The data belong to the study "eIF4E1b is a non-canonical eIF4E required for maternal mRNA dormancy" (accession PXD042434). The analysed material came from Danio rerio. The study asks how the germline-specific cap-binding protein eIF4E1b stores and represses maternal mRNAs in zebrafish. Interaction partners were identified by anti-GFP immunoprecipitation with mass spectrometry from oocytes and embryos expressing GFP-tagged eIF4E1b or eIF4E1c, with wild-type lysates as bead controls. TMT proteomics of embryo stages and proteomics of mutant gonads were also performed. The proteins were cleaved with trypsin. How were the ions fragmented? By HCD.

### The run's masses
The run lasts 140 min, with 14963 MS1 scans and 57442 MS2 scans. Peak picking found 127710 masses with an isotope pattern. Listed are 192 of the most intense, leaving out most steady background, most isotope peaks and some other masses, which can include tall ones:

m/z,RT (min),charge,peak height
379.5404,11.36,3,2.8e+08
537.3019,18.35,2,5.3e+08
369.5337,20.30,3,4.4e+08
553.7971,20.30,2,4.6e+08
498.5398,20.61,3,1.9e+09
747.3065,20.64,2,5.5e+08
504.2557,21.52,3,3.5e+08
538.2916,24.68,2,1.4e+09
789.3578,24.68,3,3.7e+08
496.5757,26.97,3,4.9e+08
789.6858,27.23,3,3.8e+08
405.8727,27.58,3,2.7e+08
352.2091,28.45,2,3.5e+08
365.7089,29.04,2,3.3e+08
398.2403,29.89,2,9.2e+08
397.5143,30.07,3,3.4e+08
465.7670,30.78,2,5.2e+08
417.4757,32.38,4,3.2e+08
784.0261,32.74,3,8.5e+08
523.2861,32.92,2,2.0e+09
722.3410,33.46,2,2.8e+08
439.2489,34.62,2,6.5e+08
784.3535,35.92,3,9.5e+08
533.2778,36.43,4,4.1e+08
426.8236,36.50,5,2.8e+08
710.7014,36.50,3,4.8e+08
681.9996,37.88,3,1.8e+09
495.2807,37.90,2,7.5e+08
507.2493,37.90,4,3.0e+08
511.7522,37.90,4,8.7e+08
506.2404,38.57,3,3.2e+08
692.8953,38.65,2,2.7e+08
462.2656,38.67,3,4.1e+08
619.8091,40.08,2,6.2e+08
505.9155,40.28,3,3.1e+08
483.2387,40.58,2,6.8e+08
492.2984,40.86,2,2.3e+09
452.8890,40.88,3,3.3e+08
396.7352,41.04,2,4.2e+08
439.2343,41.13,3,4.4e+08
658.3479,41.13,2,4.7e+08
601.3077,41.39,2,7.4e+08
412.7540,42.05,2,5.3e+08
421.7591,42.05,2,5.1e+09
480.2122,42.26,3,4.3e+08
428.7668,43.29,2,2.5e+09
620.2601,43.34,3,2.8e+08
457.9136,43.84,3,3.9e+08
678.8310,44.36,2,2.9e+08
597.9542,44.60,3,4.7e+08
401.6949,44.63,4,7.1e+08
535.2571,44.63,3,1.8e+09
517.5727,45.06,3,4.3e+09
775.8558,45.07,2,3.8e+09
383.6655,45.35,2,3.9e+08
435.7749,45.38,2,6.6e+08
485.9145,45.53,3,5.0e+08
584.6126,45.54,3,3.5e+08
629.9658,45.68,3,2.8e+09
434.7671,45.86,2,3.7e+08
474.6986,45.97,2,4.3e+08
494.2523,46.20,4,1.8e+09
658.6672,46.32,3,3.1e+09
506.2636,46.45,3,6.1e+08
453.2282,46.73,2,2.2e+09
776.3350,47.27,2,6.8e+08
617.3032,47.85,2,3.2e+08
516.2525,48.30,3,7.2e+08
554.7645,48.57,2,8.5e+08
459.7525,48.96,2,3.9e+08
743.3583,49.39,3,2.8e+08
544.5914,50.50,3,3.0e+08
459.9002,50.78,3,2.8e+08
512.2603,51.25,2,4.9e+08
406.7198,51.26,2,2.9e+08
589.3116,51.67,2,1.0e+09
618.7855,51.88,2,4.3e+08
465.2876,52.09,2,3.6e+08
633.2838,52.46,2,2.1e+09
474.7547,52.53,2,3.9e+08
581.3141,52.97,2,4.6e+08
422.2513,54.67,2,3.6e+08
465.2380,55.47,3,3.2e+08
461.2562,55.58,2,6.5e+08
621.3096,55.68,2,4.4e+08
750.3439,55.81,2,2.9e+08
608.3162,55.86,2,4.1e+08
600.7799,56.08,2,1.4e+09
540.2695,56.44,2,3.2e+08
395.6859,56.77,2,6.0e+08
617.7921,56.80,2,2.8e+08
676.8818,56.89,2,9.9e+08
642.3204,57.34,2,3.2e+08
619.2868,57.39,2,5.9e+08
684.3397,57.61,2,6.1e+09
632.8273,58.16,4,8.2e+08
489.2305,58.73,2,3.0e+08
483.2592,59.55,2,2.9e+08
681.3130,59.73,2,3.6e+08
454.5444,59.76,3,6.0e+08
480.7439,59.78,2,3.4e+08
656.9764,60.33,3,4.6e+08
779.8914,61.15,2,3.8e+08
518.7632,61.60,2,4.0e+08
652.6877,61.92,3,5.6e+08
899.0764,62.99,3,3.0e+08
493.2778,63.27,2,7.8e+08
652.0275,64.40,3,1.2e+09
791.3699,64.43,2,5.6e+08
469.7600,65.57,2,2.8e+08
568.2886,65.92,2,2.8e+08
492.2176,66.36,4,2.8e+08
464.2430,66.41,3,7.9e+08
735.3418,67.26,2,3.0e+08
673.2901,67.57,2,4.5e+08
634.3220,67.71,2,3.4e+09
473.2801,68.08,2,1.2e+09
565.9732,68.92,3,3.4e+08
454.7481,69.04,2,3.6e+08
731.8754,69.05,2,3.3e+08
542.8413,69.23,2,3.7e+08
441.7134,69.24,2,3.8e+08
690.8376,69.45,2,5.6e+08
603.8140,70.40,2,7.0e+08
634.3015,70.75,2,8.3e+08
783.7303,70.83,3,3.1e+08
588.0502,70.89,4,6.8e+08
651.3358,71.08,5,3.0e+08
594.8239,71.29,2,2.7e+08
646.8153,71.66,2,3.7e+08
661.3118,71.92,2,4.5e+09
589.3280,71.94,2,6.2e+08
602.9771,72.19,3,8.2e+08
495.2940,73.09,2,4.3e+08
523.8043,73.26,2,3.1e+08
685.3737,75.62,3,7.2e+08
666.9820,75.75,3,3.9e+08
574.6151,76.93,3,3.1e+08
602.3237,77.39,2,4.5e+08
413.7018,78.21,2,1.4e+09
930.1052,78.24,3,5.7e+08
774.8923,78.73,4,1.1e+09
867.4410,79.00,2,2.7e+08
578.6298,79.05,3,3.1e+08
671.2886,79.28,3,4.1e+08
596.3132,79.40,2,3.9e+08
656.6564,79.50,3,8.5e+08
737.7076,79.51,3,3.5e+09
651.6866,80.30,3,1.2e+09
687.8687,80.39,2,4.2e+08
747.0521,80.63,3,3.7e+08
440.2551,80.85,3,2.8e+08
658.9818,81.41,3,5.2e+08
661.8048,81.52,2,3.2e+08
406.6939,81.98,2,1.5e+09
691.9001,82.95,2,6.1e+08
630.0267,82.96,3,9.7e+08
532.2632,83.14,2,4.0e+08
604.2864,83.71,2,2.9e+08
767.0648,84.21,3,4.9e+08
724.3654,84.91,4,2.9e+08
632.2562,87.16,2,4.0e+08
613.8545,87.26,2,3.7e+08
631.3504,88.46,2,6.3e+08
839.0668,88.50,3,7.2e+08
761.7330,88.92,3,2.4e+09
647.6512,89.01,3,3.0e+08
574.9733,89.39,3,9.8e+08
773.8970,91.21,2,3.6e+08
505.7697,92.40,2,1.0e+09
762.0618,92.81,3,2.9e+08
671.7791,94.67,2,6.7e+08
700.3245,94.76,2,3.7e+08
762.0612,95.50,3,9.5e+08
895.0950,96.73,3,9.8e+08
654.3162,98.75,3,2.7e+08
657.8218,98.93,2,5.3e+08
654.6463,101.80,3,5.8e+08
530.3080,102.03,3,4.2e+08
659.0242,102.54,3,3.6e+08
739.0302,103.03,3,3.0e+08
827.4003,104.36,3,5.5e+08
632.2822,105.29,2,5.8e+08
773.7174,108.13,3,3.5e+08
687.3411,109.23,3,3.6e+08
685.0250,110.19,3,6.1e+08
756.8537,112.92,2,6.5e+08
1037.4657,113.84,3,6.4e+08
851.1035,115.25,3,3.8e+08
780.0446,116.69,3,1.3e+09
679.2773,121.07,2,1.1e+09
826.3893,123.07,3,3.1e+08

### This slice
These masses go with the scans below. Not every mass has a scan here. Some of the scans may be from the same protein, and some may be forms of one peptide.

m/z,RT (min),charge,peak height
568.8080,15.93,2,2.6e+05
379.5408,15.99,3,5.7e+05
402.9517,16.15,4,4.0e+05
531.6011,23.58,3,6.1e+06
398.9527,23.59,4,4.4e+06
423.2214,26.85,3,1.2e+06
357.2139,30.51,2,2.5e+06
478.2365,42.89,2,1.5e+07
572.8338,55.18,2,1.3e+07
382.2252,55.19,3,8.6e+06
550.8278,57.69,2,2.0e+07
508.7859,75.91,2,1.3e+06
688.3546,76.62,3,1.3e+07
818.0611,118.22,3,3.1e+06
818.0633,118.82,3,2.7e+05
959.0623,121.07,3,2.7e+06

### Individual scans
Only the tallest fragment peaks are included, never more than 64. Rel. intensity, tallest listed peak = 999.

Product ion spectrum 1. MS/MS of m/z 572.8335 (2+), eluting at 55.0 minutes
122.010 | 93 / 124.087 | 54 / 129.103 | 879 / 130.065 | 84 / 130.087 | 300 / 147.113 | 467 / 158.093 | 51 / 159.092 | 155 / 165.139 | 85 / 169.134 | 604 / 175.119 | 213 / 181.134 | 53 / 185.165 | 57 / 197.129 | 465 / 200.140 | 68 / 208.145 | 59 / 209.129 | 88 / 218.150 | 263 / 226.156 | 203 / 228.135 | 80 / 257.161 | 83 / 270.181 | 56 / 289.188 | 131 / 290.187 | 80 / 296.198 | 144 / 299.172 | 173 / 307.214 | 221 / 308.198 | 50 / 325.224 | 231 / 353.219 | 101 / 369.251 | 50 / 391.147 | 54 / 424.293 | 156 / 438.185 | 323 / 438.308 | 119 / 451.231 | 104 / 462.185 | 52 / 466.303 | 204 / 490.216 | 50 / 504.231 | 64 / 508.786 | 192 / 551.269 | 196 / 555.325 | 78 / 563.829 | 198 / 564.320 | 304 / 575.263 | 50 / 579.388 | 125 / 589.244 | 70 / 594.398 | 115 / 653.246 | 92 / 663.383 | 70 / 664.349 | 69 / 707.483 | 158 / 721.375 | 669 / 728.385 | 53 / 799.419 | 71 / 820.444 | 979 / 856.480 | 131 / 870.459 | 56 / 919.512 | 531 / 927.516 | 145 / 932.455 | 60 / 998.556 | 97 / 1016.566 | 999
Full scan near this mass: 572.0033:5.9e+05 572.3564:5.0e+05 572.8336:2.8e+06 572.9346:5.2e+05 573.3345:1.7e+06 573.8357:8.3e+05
Proposed peptide: KPVVGLIC[+45.9877]AAK [0.90]
What each peak is: {"147.113": "y(1)", "218.150": "y(2)", "289.188": "y(3)", "438.185": "y(4)", "551.269": "y(5)", "664.349": "y(6)", "721.375": "y(7)", "820.444": "y(8)", "919.512": "y(9)", "1016.566": "y(10)", "508.786": "y(10)^2+", "226.156": "b(2)", "325.224": "b(3)", "424.293": "b(4)", "594.398": "b(6)", "707.483": "b(7)", "856.480": "b(8)", "927.516": "b(9)", "998.556": "b(10)", "129.103": "y(1)-H2O", "130.087": "y(1)-NH3", "200.140": "y(2)-H2O", "208.145": "b(2)-H2O", "209.129": "b(2)-NH3", "307.214": "b(3)-H2O", "308.198": "b(3)-NH3", "563.829": "prec-H2O^2+", "564.320": "prec-NH3^2+", "169.134": "int(PV-CO)", "197.129": "int(PV)", "270.181": "int(VGL)", "296.198": "int(PVV)", "353.219": "int(PVVG)", "369.251": "int(VVGL)", "466.303": "int(PVVGL)", "579.388": "int(PVVGLI)"}

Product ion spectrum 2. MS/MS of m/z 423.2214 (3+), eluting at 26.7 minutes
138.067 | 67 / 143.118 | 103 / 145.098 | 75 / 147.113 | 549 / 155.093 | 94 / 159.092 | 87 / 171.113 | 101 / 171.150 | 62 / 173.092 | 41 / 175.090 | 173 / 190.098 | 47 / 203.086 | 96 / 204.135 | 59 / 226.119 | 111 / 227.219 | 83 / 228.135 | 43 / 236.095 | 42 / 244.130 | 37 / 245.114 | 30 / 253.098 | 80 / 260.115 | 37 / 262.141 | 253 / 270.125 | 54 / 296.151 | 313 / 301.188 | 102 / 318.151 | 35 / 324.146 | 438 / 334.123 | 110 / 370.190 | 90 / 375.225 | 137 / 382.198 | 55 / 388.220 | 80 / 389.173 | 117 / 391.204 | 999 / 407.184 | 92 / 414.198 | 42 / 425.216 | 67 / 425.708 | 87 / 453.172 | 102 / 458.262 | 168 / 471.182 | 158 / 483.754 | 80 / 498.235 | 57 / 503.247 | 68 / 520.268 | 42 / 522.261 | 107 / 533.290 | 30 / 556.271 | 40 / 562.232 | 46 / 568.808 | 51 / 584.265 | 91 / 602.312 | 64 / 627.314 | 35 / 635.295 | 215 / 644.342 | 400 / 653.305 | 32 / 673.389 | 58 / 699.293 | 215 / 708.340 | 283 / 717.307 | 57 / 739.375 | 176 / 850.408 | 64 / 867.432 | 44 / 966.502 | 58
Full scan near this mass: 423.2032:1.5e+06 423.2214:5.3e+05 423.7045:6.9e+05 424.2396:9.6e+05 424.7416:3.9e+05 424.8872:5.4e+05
Proposed peptide: MAVVQHVDSPGK [0.99]
What each peak is: {"147.113": "y(1)", "204.135": "y(2)", "301.188": "y(3)", "388.220": "y(4)", "503.247": "y(5)", "602.312": "y(6)", "739.375": "y(7)", "370.190": "y(7)^2+", "867.432": "y(8)", "966.502": "y(9)", "483.754": "y(9)^2+", "533.290": "y(10)^2+", "568.808": "y(11)^2+", "203.086": "b(2)", "850.408": "y(8)-NH3", "425.216": "y(8)-H2O^2+", "425.708": "y(8)-NH3^2+", "175.090": "a(2)"}

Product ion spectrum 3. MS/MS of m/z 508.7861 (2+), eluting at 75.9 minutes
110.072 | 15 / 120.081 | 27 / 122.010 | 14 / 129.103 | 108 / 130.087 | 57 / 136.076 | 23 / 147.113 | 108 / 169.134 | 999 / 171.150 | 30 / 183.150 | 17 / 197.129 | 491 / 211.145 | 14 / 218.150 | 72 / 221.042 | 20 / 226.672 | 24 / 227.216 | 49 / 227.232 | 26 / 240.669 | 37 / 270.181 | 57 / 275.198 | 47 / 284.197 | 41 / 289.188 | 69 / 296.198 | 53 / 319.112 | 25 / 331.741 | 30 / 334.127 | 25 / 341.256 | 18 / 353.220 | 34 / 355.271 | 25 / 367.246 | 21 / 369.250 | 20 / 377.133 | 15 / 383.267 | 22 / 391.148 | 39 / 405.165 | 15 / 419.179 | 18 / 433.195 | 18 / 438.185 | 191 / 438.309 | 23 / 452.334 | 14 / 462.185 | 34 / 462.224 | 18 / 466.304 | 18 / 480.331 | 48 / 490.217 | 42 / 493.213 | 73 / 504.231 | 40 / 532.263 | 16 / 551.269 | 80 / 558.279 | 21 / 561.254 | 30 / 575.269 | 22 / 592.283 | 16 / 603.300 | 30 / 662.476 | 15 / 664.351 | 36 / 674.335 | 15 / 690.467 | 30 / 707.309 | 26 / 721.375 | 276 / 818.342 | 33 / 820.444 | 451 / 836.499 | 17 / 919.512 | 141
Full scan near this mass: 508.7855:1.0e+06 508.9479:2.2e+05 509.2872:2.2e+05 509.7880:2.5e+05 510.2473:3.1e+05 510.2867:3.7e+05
Relative to scan 1, this peptide measures about 128.09 Da lighter. Recurring here: that scan's y(2), y(3), y(4), y(5), y(6), y(7), y(8) and y(9). Moved by the same mass: that scan's b(3) to 197.129 (b(2) here), b(4) to 296.198 (b(3) here), b(6) to 466.304 (b(5) here).
Proposed peptide: PVVGLIC[+45.9877]AAK [0.90]
What each peak is: {"147.113": "y(1)", "218.150": "y(2)", "289.188": "y(3)", "438.185": "y(4)", "551.269": "y(5)", "664.351": "y(6)", "721.375": "y(7)", "820.444": "y(8)", "919.512": "y(9)", "197.129": "b(2)", "296.198": "b(3)", "353.220": "b(4)", "466.304": "b(5)", "129.103": "y(1)-H2O", "130.087": "y(1)-NH3", "169.134": "a(2)", "438.309": "a(5)", "221.042": "int(C[+45.9877]A)", "270.181": "int(VGL)", "284.197": "int(GLI)", "334.127": "int(IC[+45.9877]A)", "369.250": "int(VVGL)", "383.267": "int(VGLI)", "405.165": "int(IC[+45.9877]AA)", "433.195": "int(GLIC[+45.9877])"}

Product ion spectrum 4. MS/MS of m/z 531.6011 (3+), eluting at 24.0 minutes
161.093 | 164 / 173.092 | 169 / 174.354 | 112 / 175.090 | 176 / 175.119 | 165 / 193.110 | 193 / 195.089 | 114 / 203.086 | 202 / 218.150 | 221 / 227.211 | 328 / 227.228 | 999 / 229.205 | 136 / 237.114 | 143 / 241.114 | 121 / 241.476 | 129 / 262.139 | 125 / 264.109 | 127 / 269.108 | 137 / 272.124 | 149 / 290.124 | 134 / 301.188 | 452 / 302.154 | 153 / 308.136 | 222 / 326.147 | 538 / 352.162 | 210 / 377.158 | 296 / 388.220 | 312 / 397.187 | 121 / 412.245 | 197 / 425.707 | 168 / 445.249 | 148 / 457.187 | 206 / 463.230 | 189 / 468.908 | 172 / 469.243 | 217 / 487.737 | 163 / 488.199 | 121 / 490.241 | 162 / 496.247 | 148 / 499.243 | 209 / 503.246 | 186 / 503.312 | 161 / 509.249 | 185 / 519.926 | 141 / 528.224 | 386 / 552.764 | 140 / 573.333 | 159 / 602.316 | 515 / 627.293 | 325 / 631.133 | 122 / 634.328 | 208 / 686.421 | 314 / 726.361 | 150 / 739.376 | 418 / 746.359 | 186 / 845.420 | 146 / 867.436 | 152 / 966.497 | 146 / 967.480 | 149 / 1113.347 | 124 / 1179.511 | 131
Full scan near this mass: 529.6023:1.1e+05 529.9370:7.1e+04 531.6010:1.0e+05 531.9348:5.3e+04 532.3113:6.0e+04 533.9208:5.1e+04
Relative to scan 2, this peptide measures about 325.14 Da heavier. Recurring here: scan 2's y(3), y(4), y(5), y(6), y(7), y(8) and y(9). Moved by the same mass: scan 2's b(2) to 528.224 (b(5) here).
Proposed peptide: STHMAVVQHVDSPGK [0.99]
What each peak is: {"301.188": "y(3)", "388.220": "y(4)", "503.246": "y(5)", "602.316": "y(6)", "739.376": "y(7)", "867.436": "y(8)", "966.497": "y(9)", "634.328": "y(12)^2+", "468.908": "y(13)^3+", "326.147": "b(3)", "457.187": "b(4)", "528.224": "b(5)", "627.293": "b(6)", "726.361": "b(7)", "496.247": "b(9)^2+", "425.707": "y(8)-NH3^2+", "308.136": "b(3)-H2O", "161.093": "a(2)", "302.154": "int(MAV)", "352.162": "int(HVD)", "469.243": "y(13)^3+ 13C"}

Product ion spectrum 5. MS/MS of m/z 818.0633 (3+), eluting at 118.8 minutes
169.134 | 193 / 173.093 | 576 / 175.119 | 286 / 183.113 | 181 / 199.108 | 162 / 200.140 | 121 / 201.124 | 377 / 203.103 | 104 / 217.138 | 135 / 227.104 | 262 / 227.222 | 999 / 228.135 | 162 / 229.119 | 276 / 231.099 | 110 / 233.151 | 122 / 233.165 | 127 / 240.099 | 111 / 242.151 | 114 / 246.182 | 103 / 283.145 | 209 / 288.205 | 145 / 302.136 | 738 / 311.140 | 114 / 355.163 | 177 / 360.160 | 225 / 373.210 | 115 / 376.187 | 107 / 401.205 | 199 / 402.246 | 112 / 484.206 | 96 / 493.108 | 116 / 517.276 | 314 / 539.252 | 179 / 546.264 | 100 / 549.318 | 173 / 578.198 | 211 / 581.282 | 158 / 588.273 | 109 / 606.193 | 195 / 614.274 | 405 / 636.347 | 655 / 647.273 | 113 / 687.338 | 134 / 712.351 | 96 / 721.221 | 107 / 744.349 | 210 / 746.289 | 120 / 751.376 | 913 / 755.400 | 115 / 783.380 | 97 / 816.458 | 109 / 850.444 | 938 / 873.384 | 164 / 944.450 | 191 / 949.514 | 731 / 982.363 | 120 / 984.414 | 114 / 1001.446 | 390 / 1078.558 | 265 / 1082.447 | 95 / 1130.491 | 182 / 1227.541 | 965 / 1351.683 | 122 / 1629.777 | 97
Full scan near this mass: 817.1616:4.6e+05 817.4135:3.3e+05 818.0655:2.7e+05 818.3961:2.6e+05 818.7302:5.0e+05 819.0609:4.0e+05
Proposed peptide: TAEVYFLDYGNTEVVDSFNLR [0.99]
What each peak is: {"175.119": "y(1)", "288.205": "y(2)", "402.246": "y(3)", "549.318": "y(4)", "636.347": "y(5)", "751.376": "y(6)", "850.444": "y(7)", "949.514": "y(8)", "1078.558": "y(9)", "173.093": "b(2)", "302.136": "b(3)", "401.205": "b(4)", "373.210": "a(4)", "376.187": "int(FLD)", "539.252": "int(EVYF)"}

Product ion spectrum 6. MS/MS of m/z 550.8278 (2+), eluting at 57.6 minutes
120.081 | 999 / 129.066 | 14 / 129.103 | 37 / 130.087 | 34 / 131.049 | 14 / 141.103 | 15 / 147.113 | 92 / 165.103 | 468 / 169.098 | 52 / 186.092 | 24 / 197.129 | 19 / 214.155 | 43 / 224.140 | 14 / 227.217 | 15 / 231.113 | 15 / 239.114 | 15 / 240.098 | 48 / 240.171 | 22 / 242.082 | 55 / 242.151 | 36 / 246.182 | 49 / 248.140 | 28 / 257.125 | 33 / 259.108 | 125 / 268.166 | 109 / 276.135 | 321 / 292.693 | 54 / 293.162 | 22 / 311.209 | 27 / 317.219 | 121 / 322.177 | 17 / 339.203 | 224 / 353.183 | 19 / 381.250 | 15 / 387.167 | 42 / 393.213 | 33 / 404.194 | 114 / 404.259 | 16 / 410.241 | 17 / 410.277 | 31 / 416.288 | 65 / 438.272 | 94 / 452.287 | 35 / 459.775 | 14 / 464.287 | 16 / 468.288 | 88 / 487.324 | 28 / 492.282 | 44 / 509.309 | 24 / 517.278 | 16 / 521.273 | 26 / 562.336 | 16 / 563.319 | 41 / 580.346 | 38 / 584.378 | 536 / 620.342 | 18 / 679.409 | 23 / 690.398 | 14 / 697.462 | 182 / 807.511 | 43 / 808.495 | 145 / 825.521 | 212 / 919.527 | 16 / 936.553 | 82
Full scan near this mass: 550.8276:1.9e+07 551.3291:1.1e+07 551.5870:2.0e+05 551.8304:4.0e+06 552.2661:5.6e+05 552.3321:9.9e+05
Proposed peptide: FQQLPAVAVK [0.99]
What each peak is: {"147.113": "y(1)", "246.182": "y(2)", "317.219": "y(3)", "416.288": "y(4)", "487.324": "y(5)", "584.378": "y(6)", "292.693": "y(6)^2+", "697.462": "y(7)", "825.521": "y(8)", "276.135": "b(2)", "404.194": "b(3)", "517.278": "b(4)", "129.103": "y(1)-H2O", "130.087": "y(1)-NH3", "808.495": "y(8)-NH3", "936.553": "y(9)-NH3", "259.108": "b(2)-NH3", "387.167": "b(3)-NH3", "248.140": "a(2)", "141.103": "int(PA-CO)", "169.098": "int(PA)", "214.155": "int(QL-CO)", "242.151": "int(QL)", "257.125": "int(QQ)", "268.166": "int(PAV)", "339.203": "int(QLP)", "381.250": "int(LPAV)", "410.241": "int(QLPA)", "438.272": "int(PAVAV)", "120.081": "imm(F)"}

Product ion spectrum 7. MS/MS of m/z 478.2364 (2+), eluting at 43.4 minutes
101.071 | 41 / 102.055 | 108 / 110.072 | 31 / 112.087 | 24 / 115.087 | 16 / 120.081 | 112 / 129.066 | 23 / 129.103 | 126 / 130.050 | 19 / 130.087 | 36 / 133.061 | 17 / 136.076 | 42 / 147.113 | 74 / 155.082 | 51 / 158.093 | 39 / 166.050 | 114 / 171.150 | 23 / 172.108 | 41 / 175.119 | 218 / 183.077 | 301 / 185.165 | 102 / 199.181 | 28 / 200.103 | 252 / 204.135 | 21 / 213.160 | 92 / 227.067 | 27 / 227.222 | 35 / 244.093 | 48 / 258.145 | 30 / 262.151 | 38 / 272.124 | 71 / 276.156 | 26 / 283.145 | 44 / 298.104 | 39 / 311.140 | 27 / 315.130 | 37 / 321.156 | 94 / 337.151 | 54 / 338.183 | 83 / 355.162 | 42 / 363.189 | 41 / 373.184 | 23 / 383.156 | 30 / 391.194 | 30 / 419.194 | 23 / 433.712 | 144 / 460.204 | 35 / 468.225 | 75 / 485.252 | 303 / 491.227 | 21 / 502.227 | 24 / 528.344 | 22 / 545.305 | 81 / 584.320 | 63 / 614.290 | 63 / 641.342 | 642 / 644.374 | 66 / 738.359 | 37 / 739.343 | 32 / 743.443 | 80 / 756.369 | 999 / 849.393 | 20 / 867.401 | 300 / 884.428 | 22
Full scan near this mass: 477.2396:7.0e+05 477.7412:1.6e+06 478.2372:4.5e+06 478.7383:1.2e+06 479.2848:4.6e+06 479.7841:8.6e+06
Proposed peptide: AQDGVFYR [0.99]
What each peak is: {"175.119": "y(1)", "338.183": "y(2)", "485.252": "y(3)", "584.320": "y(4)", "641.342": "y(5)", "756.369": "y(6)", "884.428": "y(7)", "200.103": "b(2)", "315.130": "b(3)", "158.093": "y(1)-NH3", "321.156": "y(2)-NH3", "468.225": "y(3)-NH3", "738.359": "y(6)-H2O", "739.343": "y(6)-NH3", "867.401": "y(7)-NH3", "433.712": "y(7)-H2O^2+", "183.077": "b(2)-NH3", "298.104": "b(3)-NH3", "172.108": "a(2)", "244.093": "int(QD)", "272.124": "int(DGV)", "283.145": "int(FY-CO)", "311.140": "int(FY)", "419.194": "int(DGVF)", "101.071": "imm(Q)", "112.087": "imm(R-NH3)", "120.081": "imm(F)", "136.076": "imm(Y)"}

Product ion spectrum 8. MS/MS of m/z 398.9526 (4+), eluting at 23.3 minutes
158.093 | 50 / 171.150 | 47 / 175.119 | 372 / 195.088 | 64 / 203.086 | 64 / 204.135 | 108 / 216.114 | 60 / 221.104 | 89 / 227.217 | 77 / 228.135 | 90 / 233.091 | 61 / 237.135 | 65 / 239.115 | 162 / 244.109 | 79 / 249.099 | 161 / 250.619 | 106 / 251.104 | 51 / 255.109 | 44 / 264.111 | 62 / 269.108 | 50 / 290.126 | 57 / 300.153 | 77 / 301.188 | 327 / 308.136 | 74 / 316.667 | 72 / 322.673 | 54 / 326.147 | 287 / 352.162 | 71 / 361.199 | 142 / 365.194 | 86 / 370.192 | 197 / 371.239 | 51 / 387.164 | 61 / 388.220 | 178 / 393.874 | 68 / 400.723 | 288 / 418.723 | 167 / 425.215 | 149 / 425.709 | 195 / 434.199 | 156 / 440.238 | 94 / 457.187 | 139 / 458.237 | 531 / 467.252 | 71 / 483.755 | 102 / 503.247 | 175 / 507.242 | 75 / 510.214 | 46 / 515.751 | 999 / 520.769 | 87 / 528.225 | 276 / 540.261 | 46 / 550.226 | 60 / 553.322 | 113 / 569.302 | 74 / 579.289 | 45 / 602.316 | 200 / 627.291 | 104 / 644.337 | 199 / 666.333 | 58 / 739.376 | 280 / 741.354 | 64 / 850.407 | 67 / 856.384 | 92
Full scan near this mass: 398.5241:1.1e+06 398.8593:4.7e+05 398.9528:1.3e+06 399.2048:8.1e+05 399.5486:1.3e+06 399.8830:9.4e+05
Same neutral mass as scan 4, in a different charge state. The peaks in common include that scan's b(4), b(5), b(6), y(3), y(4), y(5), y(6) and y(7).
Proposed peptide: STHMAVVQHVDSPGK [0.99]
What each peak is: {"204.135": "y(2)", "301.188": "y(3)", "388.220": "y(4)", "503.247": "y(5)", "602.316": "y(6)", "739.376": "y(7)", "370.192": "y(7)^2+", "483.755": "y(9)^2+", "326.147": "b(3)", "457.187": "b(4)", "528.225": "b(5)", "627.291": "b(6)", "850.407": "y(8)-NH3", "425.215": "y(8)-H2O^2+", "425.709": "y(8)-NH3^2+", "308.136": "b(3)-H2O", "510.214": "b(5)-H2O", "352.162": "int(HVD)", "365.194": "int(VQH)"}

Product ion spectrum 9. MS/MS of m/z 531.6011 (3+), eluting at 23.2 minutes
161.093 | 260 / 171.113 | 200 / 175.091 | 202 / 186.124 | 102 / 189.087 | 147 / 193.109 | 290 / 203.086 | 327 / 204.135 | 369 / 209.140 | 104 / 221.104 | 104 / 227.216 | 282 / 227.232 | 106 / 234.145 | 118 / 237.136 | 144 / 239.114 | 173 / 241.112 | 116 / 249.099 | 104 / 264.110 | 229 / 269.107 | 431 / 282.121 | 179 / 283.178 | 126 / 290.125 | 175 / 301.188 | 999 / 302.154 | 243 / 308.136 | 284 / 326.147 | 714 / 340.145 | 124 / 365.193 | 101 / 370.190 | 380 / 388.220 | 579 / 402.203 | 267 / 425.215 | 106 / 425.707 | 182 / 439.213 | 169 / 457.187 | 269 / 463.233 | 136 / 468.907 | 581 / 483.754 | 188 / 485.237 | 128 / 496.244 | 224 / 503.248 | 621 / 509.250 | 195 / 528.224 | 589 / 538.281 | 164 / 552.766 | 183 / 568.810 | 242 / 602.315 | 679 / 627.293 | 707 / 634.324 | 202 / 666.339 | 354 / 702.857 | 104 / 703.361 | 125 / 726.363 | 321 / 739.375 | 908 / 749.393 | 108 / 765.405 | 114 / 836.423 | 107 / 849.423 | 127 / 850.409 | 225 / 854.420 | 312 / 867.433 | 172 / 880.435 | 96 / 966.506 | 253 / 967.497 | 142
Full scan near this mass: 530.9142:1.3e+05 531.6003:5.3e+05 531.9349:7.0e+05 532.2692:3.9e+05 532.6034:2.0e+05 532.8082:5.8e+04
The same precursor as scan 4. Shared peaks include scan 4's y(4), y(5), y(6), y(7), y(8), y(9), y(12)^2+ and y(13)^3+.
Proposed peptide: STHMAVVQHVDSPGK [0.99]
What each peak is: {"204.135": "y(2)", "301.188": "y(3)", "388.220": "y(4)", "503.248": "y(5)", "602.315": "y(6)", "739.375": "y(7)", "370.190": "y(7)^2+", "867.433": "y(8)", "966.506": "y(9)", "483.754": "y(9)^2+", "568.810": "y(11)^2+", "634.324": "y(12)^2+", "702.857": "y(13)^2+", "468.907": "y(13)^3+", "189.087": "b(2)", "326.147": "b(3)", "457.187": "b(4)", "528.224": "b(5)", "627.293": "b(6)", "726.363": "b(7)", "854.420": "b(8)", "496.244": "b(9)^2+", "186.124": "y(2)-H2O", "283.178": "y(3)-H2O", "485.237": "y(5)-H2O", "849.423": "y(8)-H2O", "850.409": "y(8)-NH3", "425.215": "y(8)-H2O^2+", "425.707": "y(8)-NH3^2+", "308.136": "b(3)-H2O", "161.093": "a(2)", "171.113": "int(AV)", "175.091": "int(MA-CO)", "203.086": "int(MA)", "209.140": "int(HV-CO)", "221.104": "int(TH-H2O)", "237.136": "int(HV)", "239.114": "int(TH)", "241.112": "int(HM-CO)", "269.107": "int(HM)", "302.154": "int(MAV)", "340.145": "int(HMA)", "365.193": "int(VQH)", "439.213": "int(HMAV)", "703.361": "y(13)^2+ 13C"}

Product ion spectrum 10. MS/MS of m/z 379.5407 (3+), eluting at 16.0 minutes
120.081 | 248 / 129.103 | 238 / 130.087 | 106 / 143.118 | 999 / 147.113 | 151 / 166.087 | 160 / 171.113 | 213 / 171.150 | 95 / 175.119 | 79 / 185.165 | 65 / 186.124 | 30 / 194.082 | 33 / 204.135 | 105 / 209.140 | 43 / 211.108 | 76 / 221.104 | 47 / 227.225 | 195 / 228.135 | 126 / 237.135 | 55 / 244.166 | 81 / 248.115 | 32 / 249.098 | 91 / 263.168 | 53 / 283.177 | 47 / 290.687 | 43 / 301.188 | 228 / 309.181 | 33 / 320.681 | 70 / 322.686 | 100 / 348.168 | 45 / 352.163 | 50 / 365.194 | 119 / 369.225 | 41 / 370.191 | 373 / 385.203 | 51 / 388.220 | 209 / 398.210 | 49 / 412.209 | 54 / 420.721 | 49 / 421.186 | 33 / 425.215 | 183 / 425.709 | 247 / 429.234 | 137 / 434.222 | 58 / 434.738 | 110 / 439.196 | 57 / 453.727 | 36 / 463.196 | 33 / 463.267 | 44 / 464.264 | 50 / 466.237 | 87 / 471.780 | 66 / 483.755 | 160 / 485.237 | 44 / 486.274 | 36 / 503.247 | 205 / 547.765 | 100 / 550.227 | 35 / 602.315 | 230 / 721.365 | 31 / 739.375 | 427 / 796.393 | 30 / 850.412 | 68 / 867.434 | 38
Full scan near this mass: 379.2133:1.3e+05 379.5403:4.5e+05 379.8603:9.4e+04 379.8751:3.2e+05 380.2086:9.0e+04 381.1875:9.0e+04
Compared with scan 2, this peptide measures about 131.04 Da lighter. The peaks in common include scan 2's y(3), y(4), y(5), y(6), y(7), y(7)^2+, y(8) and y(9)^2+.
Proposed peptide: AVVQHVDSPGK [0.99]
What each peak is: {"147.113": "y(1)", "204.135": "y(2)", "301.188": "y(3)", "388.220": "y(4)", "503.247": "y(5)", "602.315": "y(6)", "739.375": "y(7)", "370.191": "y(7)^2+", "867.434": "y(8)", "434.222": "y(8)^2+", "483.755": "y(9)^2+", "171.113": "b(2)", "129.103": "y(1)-H2O", "130.087": "y(1)-NH3", "186.124": "y(2)-H2O", "283.177": "y(3)-H2O", "485.237": "y(5)-H2O", "721.365": "y(7)-H2O", "850.412": "y(8)-NH3", "425.215": "y(8)-H2O^2+", "425.709": "y(8)-NH3^2+", "143.118": "a(2)", "209.140": "int(HV-CO)", "228.135": "int(VQ)", "237.135": "int(HV)", "352.163": "int(HVD)", "365.194": "int(VQH)", "439.196": "int(HVDS)", "464.264": "int(VVQH)"}

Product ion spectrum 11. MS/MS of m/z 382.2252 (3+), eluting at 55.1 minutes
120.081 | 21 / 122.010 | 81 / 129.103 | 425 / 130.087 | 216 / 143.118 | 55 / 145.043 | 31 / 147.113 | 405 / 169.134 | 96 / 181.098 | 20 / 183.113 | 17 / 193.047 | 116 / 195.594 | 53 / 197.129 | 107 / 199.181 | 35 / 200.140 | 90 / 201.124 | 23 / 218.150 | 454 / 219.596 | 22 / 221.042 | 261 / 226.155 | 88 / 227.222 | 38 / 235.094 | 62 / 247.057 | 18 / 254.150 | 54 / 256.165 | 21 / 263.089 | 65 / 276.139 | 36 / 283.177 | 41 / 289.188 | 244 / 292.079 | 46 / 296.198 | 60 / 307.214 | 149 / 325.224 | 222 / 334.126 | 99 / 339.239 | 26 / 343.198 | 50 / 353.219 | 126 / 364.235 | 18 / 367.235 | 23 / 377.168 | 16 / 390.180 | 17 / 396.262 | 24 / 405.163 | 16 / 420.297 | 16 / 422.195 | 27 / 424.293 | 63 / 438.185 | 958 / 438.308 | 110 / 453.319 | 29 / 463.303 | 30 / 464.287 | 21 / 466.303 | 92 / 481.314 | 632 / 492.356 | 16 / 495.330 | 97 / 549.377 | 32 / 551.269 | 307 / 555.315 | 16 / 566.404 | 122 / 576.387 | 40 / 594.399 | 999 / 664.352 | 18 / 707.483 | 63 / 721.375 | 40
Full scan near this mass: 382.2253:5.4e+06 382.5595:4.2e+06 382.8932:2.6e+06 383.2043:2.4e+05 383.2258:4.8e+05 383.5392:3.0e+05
Same neutral mass as scan 1, in a different charge state and at about the same time. The peaks in common include scan 1's b(7), y(1), y(2), y(3), y(4), y(5), y(6) and y(7).
Proposed peptide: KPVVGLIC[+45.9877]AAK [0.90]
What each peak is: {"147.113": "y(1)", "218.150": "y(2)", "289.188": "y(3)", "438.185": "y(4)", "219.596": "y(4)^2+", "551.269": "y(5)", "276.139": "y(5)^2+", "664.352": "y(6)", "721.375": "y(7)", "226.155": "b(2)", "325.224": "b(3)", "424.293": "b(4)", "481.314": "b(5)", "594.399": "b(6)", "707.483": "b(7)", "129.103": "y(1)-H2O", "130.087": "y(1)-NH3", "200.140": "y(2)-H2O", "201.124": "y(2)-NH3", "307.214": "b(3)-H2O", "463.303": "b(5)-H2O", "464.287": "b(5)-NH3", "576.387": "b(6)-H2O", "453.319": "a(5)", "566.404": "a(6)", "169.134": "int(PV-CO)", "193.047": "int(C[+45.9877]A-CO)", "197.129": "int(PV)", "221.042": "int(C[+45.9877]A)", "235.094": "int(IC[+45.9877]-CO)", "256.165": "int(VVG)", "263.089": "int(IC[+45.9877])", "292.079": "int(C[+45.9877]AA)", "296.198": "int(PVV)", "334.126": "int(IC[+45.9877]A)", "353.219": "int(PVVG)", "405.163": "int(IC[+45.9877]AA)", "466.303": "int(PVVGL)"}

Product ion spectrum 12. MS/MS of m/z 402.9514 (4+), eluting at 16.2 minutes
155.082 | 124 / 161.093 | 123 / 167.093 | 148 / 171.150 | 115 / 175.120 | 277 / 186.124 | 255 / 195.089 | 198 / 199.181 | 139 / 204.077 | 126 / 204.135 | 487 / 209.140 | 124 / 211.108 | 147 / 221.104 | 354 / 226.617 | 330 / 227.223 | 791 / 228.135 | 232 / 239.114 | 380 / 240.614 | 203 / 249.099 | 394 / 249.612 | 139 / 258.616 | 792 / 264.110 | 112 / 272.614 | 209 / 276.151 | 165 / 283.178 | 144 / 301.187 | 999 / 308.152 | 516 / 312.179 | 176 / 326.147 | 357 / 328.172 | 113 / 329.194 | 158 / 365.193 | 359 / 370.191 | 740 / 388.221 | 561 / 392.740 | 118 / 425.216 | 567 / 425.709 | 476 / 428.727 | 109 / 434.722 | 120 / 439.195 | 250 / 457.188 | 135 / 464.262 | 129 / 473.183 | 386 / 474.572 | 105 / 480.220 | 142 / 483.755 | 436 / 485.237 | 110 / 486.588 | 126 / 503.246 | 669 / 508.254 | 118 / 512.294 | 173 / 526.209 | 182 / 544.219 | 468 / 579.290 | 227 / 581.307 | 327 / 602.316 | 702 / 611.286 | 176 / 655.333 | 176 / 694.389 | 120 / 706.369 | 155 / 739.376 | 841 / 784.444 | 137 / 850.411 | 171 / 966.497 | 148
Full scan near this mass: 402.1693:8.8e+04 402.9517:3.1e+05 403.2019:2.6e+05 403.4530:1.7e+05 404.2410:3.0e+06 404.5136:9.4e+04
Against scan 4, this peptide measures about 16.00 Da heavier. Recurring here: scan 4's b(3), y(3), y(4), y(5), y(6), y(7) and y(9). Moved by the same mass: that scan's b(4) to 473.183, b(5) to 544.219.
Proposed peptide: STHM(ox)AVVQHVDSPGK [0.99]
What each peak is: {"204.135": "y(2)", "301.187": "y(3)", "388.221": "y(4)", "503.246": "y(5)", "602.316": "y(6)", "739.376": "y(7)", "370.191": "y(7)^2+", "966.497": "y(9)", "483.755": "y(9)^2+", "326.147": "b(3)", "473.183": "b(4)", "544.219": "b(5)", "272.614": "b(5)^2+", "611.286": "b(11)^2+", "186.124": "y(2)-H2O", "283.178": "y(3)-H2O", "485.237": "y(5)-H2O", "850.411": "y(8)-NH3", "425.216": "y(8)-H2O^2+", "425.709": "y(8)-NH3^2+", "480.220": "b(5)-CH4SO", "526.209": "b(5)-H2O", "579.290": "b(6)-CH4SO", "161.093": "a(2)", "155.082": "int(PG)", "221.104": "int(TH-H2O)", "228.135": "int(VQ)", "239.114": "int(TH)", "365.193": "int(VQH)", "439.195": "int(HVDS)", "457.188": "int(THM(ox)A)", "464.262": "int(VVQH)"}

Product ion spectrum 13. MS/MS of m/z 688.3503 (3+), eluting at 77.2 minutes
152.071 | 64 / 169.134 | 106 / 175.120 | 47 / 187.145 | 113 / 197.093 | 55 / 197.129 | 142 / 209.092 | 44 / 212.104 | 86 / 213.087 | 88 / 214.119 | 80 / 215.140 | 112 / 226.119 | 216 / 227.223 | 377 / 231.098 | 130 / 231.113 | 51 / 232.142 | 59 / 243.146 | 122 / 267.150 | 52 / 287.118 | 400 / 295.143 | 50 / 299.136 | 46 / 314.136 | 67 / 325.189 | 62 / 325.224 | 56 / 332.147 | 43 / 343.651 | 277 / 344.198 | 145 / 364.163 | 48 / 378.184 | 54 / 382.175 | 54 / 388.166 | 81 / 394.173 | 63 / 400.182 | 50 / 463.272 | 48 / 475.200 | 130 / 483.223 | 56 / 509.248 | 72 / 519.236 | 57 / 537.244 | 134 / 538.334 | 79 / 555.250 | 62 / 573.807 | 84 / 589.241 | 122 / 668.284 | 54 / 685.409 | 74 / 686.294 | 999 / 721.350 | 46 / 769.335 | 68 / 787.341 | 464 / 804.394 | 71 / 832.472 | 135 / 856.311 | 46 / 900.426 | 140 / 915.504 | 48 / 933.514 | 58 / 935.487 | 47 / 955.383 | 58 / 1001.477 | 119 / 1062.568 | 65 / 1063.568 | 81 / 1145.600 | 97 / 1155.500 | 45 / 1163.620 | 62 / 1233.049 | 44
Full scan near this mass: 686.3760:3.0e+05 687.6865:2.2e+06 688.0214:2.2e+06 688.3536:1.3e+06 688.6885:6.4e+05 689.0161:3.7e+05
Proposed peptide: VNKPVFFTETLTPNSTHM [0.99]
What each peak is: {"287.118": "y(2)", "388.166": "y(3)", "475.200": "y(4)", "589.241": "y(5)", "686.294": "y(6)", "343.651": "y(6)^2+", "787.341": "y(7)", "394.173": "y(7)^2+", "900.426": "y(8)", "1001.477": "y(9)", "214.119": "b(2)", "538.334": "b(5)", "685.409": "b(6)", "832.472": "b(7)", "933.514": "b(8)", "1062.568": "b(9)", "1163.620": "b(10)", "668.284": "y(6)-H2O", "769.335": "y(7)-H2O", "197.093": "b(2)-NH3", "325.189": "b(3)-NH3", "915.504": "b(8)-H2O", "1145.600": "b(10)-H2O", "169.134": "int(PV-CO)", "187.145": "int(TL-CO)", "197.129": "int(PV)", "212.104": "int(PN)", "213.087": "int(TE-H2O)", "215.140": "int(TL)", "231.098": "int(TE)", "243.146": "int(NK)", "267.150": "int(FF-CO)", "295.143": "int(FF)", "299.136": "int(PNS)", "314.136": "int(TET-H2O)", "325.224": "int(KPV)", "332.147": "int(TET)", "344.198": "int(PVF)", "400.182": "int(TPNS)", "537.244": "int(PNSTH)", "1063.568": "b(9) 13C"}

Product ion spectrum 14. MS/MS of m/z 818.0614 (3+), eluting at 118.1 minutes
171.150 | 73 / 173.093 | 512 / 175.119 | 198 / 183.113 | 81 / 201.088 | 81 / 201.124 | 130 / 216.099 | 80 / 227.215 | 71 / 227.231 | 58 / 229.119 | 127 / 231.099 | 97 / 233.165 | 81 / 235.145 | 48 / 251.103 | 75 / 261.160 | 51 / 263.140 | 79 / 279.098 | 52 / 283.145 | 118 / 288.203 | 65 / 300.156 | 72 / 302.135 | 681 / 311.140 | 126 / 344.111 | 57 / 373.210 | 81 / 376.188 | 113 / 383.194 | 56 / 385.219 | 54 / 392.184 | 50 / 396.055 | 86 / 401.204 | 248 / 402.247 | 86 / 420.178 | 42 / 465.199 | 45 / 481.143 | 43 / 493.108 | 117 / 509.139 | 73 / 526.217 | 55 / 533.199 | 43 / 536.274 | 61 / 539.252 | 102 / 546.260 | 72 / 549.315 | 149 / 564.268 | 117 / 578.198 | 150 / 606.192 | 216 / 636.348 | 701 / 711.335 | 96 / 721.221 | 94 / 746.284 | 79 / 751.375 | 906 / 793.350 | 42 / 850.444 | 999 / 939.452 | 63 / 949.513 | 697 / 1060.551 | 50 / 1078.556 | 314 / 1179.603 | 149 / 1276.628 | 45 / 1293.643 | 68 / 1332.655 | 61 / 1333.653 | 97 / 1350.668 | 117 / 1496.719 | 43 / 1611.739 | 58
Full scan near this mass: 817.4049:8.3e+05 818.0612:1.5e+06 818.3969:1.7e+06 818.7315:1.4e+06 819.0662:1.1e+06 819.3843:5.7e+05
The same precursor as scan 5. Recurring here: scan 5's y(2), y(3), y(4), y(5), y(6), y(7), y(8) and y(9).
Proposed peptide: TAEVYFLDYGNTEVVDSFNLR [0.99]
What each peak is: {"175.119": "y(1)", "288.203": "y(2)", "402.247": "y(3)", "549.315": "y(4)", "636.348": "y(5)", "751.375": "y(6)", "376.188": "y(6)^2+", "850.444": "y(7)", "949.513": "y(8)", "1078.556": "y(9)", "1179.603": "y(10)", "1293.643": "y(11)", "1350.668": "y(12)", "173.093": "b(2)", "302.135": "b(3)", "401.204": "b(4)", "564.268": "b(5)", "711.335": "b(6)", "939.452": "b(8)", "385.219": "y(3)-NH3", "1060.551": "y(9)-H2O", "1276.628": "y(11)-NH3", "1332.655": "y(12)-H2O", "1333.653": "y(12)-NH3", "1611.739": "y(14)-NH3", "383.194": "b(4)-H2O", "546.260": "b(5)-H2O", "373.210": "a(4)", "536.274": "a(5)", "201.088": "int(AE)", "201.124": "int(EV-CO)", "216.099": "int(NT)", "229.119": "int(EV)", "231.099": "int(TE)", "233.165": "int(FL-CO)", "235.145": "int(VY-CO)", "251.103": "int(DY-CO)", "261.160": "int(FL)", "263.140": "int(VY)", "279.098": "int(DY)", "283.145": "int(YF-CO)", "300.156": "int(AEV)", "311.140": "int(YF)", "392.184": "int(EVY)", "539.252": "int(EVYF)"}

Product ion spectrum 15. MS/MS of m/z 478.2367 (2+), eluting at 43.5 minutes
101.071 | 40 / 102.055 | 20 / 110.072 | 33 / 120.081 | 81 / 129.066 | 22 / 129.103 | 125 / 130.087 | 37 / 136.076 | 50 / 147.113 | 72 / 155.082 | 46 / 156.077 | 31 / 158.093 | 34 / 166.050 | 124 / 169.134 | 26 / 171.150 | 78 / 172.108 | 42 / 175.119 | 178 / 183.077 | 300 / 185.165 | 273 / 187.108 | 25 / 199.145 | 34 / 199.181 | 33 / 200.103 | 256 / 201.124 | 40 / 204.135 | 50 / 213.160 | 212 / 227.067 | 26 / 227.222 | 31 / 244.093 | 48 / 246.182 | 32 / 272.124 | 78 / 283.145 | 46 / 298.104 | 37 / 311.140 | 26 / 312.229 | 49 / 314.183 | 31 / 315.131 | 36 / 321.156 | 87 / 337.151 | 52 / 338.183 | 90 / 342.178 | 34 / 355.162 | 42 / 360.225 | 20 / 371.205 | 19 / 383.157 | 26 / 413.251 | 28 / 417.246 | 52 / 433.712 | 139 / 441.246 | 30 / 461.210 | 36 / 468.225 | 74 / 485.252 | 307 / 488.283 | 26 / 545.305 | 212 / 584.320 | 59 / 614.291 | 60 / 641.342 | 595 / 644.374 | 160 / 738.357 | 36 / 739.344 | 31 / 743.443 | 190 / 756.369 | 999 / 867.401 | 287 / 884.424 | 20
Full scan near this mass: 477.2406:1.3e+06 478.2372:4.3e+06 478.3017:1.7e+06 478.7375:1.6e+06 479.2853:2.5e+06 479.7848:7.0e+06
Same precursor as scan 7 and at about the same time. Shared peaks include scan 7's b(3), y(1), y(2), y(3), y(4), y(5), y(6) and y(7).
Proposed peptide: AQDGVFYR [0.99]
What each peak is: {"175.119": "y(1)", "338.183": "y(2)", "485.252": "y(3)", "584.320": "y(4)", "641.342": "y(5)", "756.369": "y(6)", "884.424": "y(7)", "200.103": "b(2)", "315.131": "b(3)", "158.093": "y(1)-NH3", "321.156": "y(2)-NH3", "468.225": "y(3)-NH3", "738.357": "y(6)-H2O", "739.344": "y(6)-NH3", "867.401": "y(7)-NH3", "433.712": "y(7)-H2O^2+", "183.077": "b(2)-NH3", "298.104": "b(3)-NH3", "172.108": "a(2)", "244.093": "int(QD)", "272.124": "int(DGV)", "283.145": "int(FY-CO)", "311.140": "int(FY)", "101.071": "imm(Q)", "120.081": "imm(F)", "136.076": "imm(Y)"}
Probably co-isolated: LVVVGAGGVGK [z=2] - y(1) 147.113, y(2) 204.135, b(2) 213.160, b(3) 312.229, y(4) 360.225, y(5) 417.246, y(6) 488.283, y(7) 545.305, y(8) 644.374, y(9) 743.443

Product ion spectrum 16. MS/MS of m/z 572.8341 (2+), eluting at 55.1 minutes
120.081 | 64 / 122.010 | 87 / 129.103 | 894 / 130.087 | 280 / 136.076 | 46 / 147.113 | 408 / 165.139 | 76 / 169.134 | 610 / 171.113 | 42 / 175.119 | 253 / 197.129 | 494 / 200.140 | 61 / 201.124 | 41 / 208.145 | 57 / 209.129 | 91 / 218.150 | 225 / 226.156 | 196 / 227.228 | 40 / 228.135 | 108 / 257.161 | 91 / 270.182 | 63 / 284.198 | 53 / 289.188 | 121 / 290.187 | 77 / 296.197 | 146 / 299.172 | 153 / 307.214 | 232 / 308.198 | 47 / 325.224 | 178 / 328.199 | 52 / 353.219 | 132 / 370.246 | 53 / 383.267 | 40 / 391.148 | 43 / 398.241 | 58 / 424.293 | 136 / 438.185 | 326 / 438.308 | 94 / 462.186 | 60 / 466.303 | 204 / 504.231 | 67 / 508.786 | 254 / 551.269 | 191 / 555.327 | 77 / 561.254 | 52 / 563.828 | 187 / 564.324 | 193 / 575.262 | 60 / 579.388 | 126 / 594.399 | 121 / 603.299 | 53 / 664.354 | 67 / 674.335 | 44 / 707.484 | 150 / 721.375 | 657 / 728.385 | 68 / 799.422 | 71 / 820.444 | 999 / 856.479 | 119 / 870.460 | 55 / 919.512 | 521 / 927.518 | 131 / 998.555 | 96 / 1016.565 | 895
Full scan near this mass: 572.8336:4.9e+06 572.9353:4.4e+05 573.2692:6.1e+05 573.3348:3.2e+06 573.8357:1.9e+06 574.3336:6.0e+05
Same neutral mass as scan 11, in a different charge state and at about the same time. Recurring here: scan 11's b(7), y(1), y(2), y(3), y(4), y(5), y(6) and y(7).
Proposed peptide: KPVVGLIC[+45.9877]AAK [0.90]
What each peak is: {"147.113": "y(1)", "218.150": "y(2)", "289.188": "y(3)", "438.185": "y(4)", "551.269": "y(5)", "664.354": "y(6)", "721.375": "y(7)", "820.444": "y(8)", "919.512": "y(9)", "1016.565": "y(10)", "508.786": "y(10)^2+", "226.156": "b(2)", "325.224": "b(3)", "424.293": "b(4)", "594.399": "b(6)", "707.484": "b(7)", "856.479": "b(8)", "927.518": "b(9)", "998.555": "b(10)", "129.103": "y(1)-H2O", "130.087": "y(1)-NH3", "200.140": "y(2)-H2O", "201.124": "y(2)-NH3", "208.145": "b(2)-H2O", "209.129": "b(2)-NH3", "307.214": "b(3)-H2O", "308.198": "b(3)-NH3", "563.828": "prec-H2O^2+", "564.324": "prec-NH3^2+", "169.134": "int(PV-CO)", "171.113": "int(GL)", "197.129": "int(PV)", "270.182": "int(VGL)", "284.198": "int(GLI)", "296.197": "int(PVV)", "353.219": "int(PVVG)", "383.267": "int(VGLI)", "466.303": "int(PVVGL)", "579.388": "int(PVVGLI)"}

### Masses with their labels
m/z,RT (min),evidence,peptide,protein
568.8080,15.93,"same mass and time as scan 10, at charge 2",AVVQHVDSPGK,tdrd6
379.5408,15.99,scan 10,AVVQHVDSPGK,tdrd6
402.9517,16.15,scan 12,STHM(ox)AVVQHVDSPGK,tdrd6
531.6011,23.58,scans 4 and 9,STHMAVVQHVDSPGK,tdrd6
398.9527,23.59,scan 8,STHMAVVQHVDSPGK,tdrd6
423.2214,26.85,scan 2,MAVVQHVDSPGK,tdrd6
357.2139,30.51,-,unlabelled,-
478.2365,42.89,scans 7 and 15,AQDGVFYR,tdrd6
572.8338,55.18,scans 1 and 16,KPVVGLIC[+45.9877]AAK,tdrd6
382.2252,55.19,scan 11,KPVVGLIC[+45.9877]AAK,tdrd6
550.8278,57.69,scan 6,FQQLPAVAVK,tdrd6
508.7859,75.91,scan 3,PVVGLIC[+45.9877]AAK,tdrd6
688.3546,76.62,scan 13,VNKPVFFTETLTPNSTHM,tdrd6
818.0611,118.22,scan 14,TAEVYFLDYGNTEVVDSFNLR,tdrd6
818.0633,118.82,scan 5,TAEVYFLDYGNTEVVDSFNLR,tdrd6
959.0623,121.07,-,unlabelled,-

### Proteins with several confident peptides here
- Scans 1, 2, 3, 4, 5, 6, 7, 8, 9, 10, 11, 12, 13, 14, 15 and 16: 9 peptides of Tudor domain-containing 6 (tdrd6, F1R237). These scans cover residues 464-492, 527-545, 555-575 and 581-590 of its 2117 residues.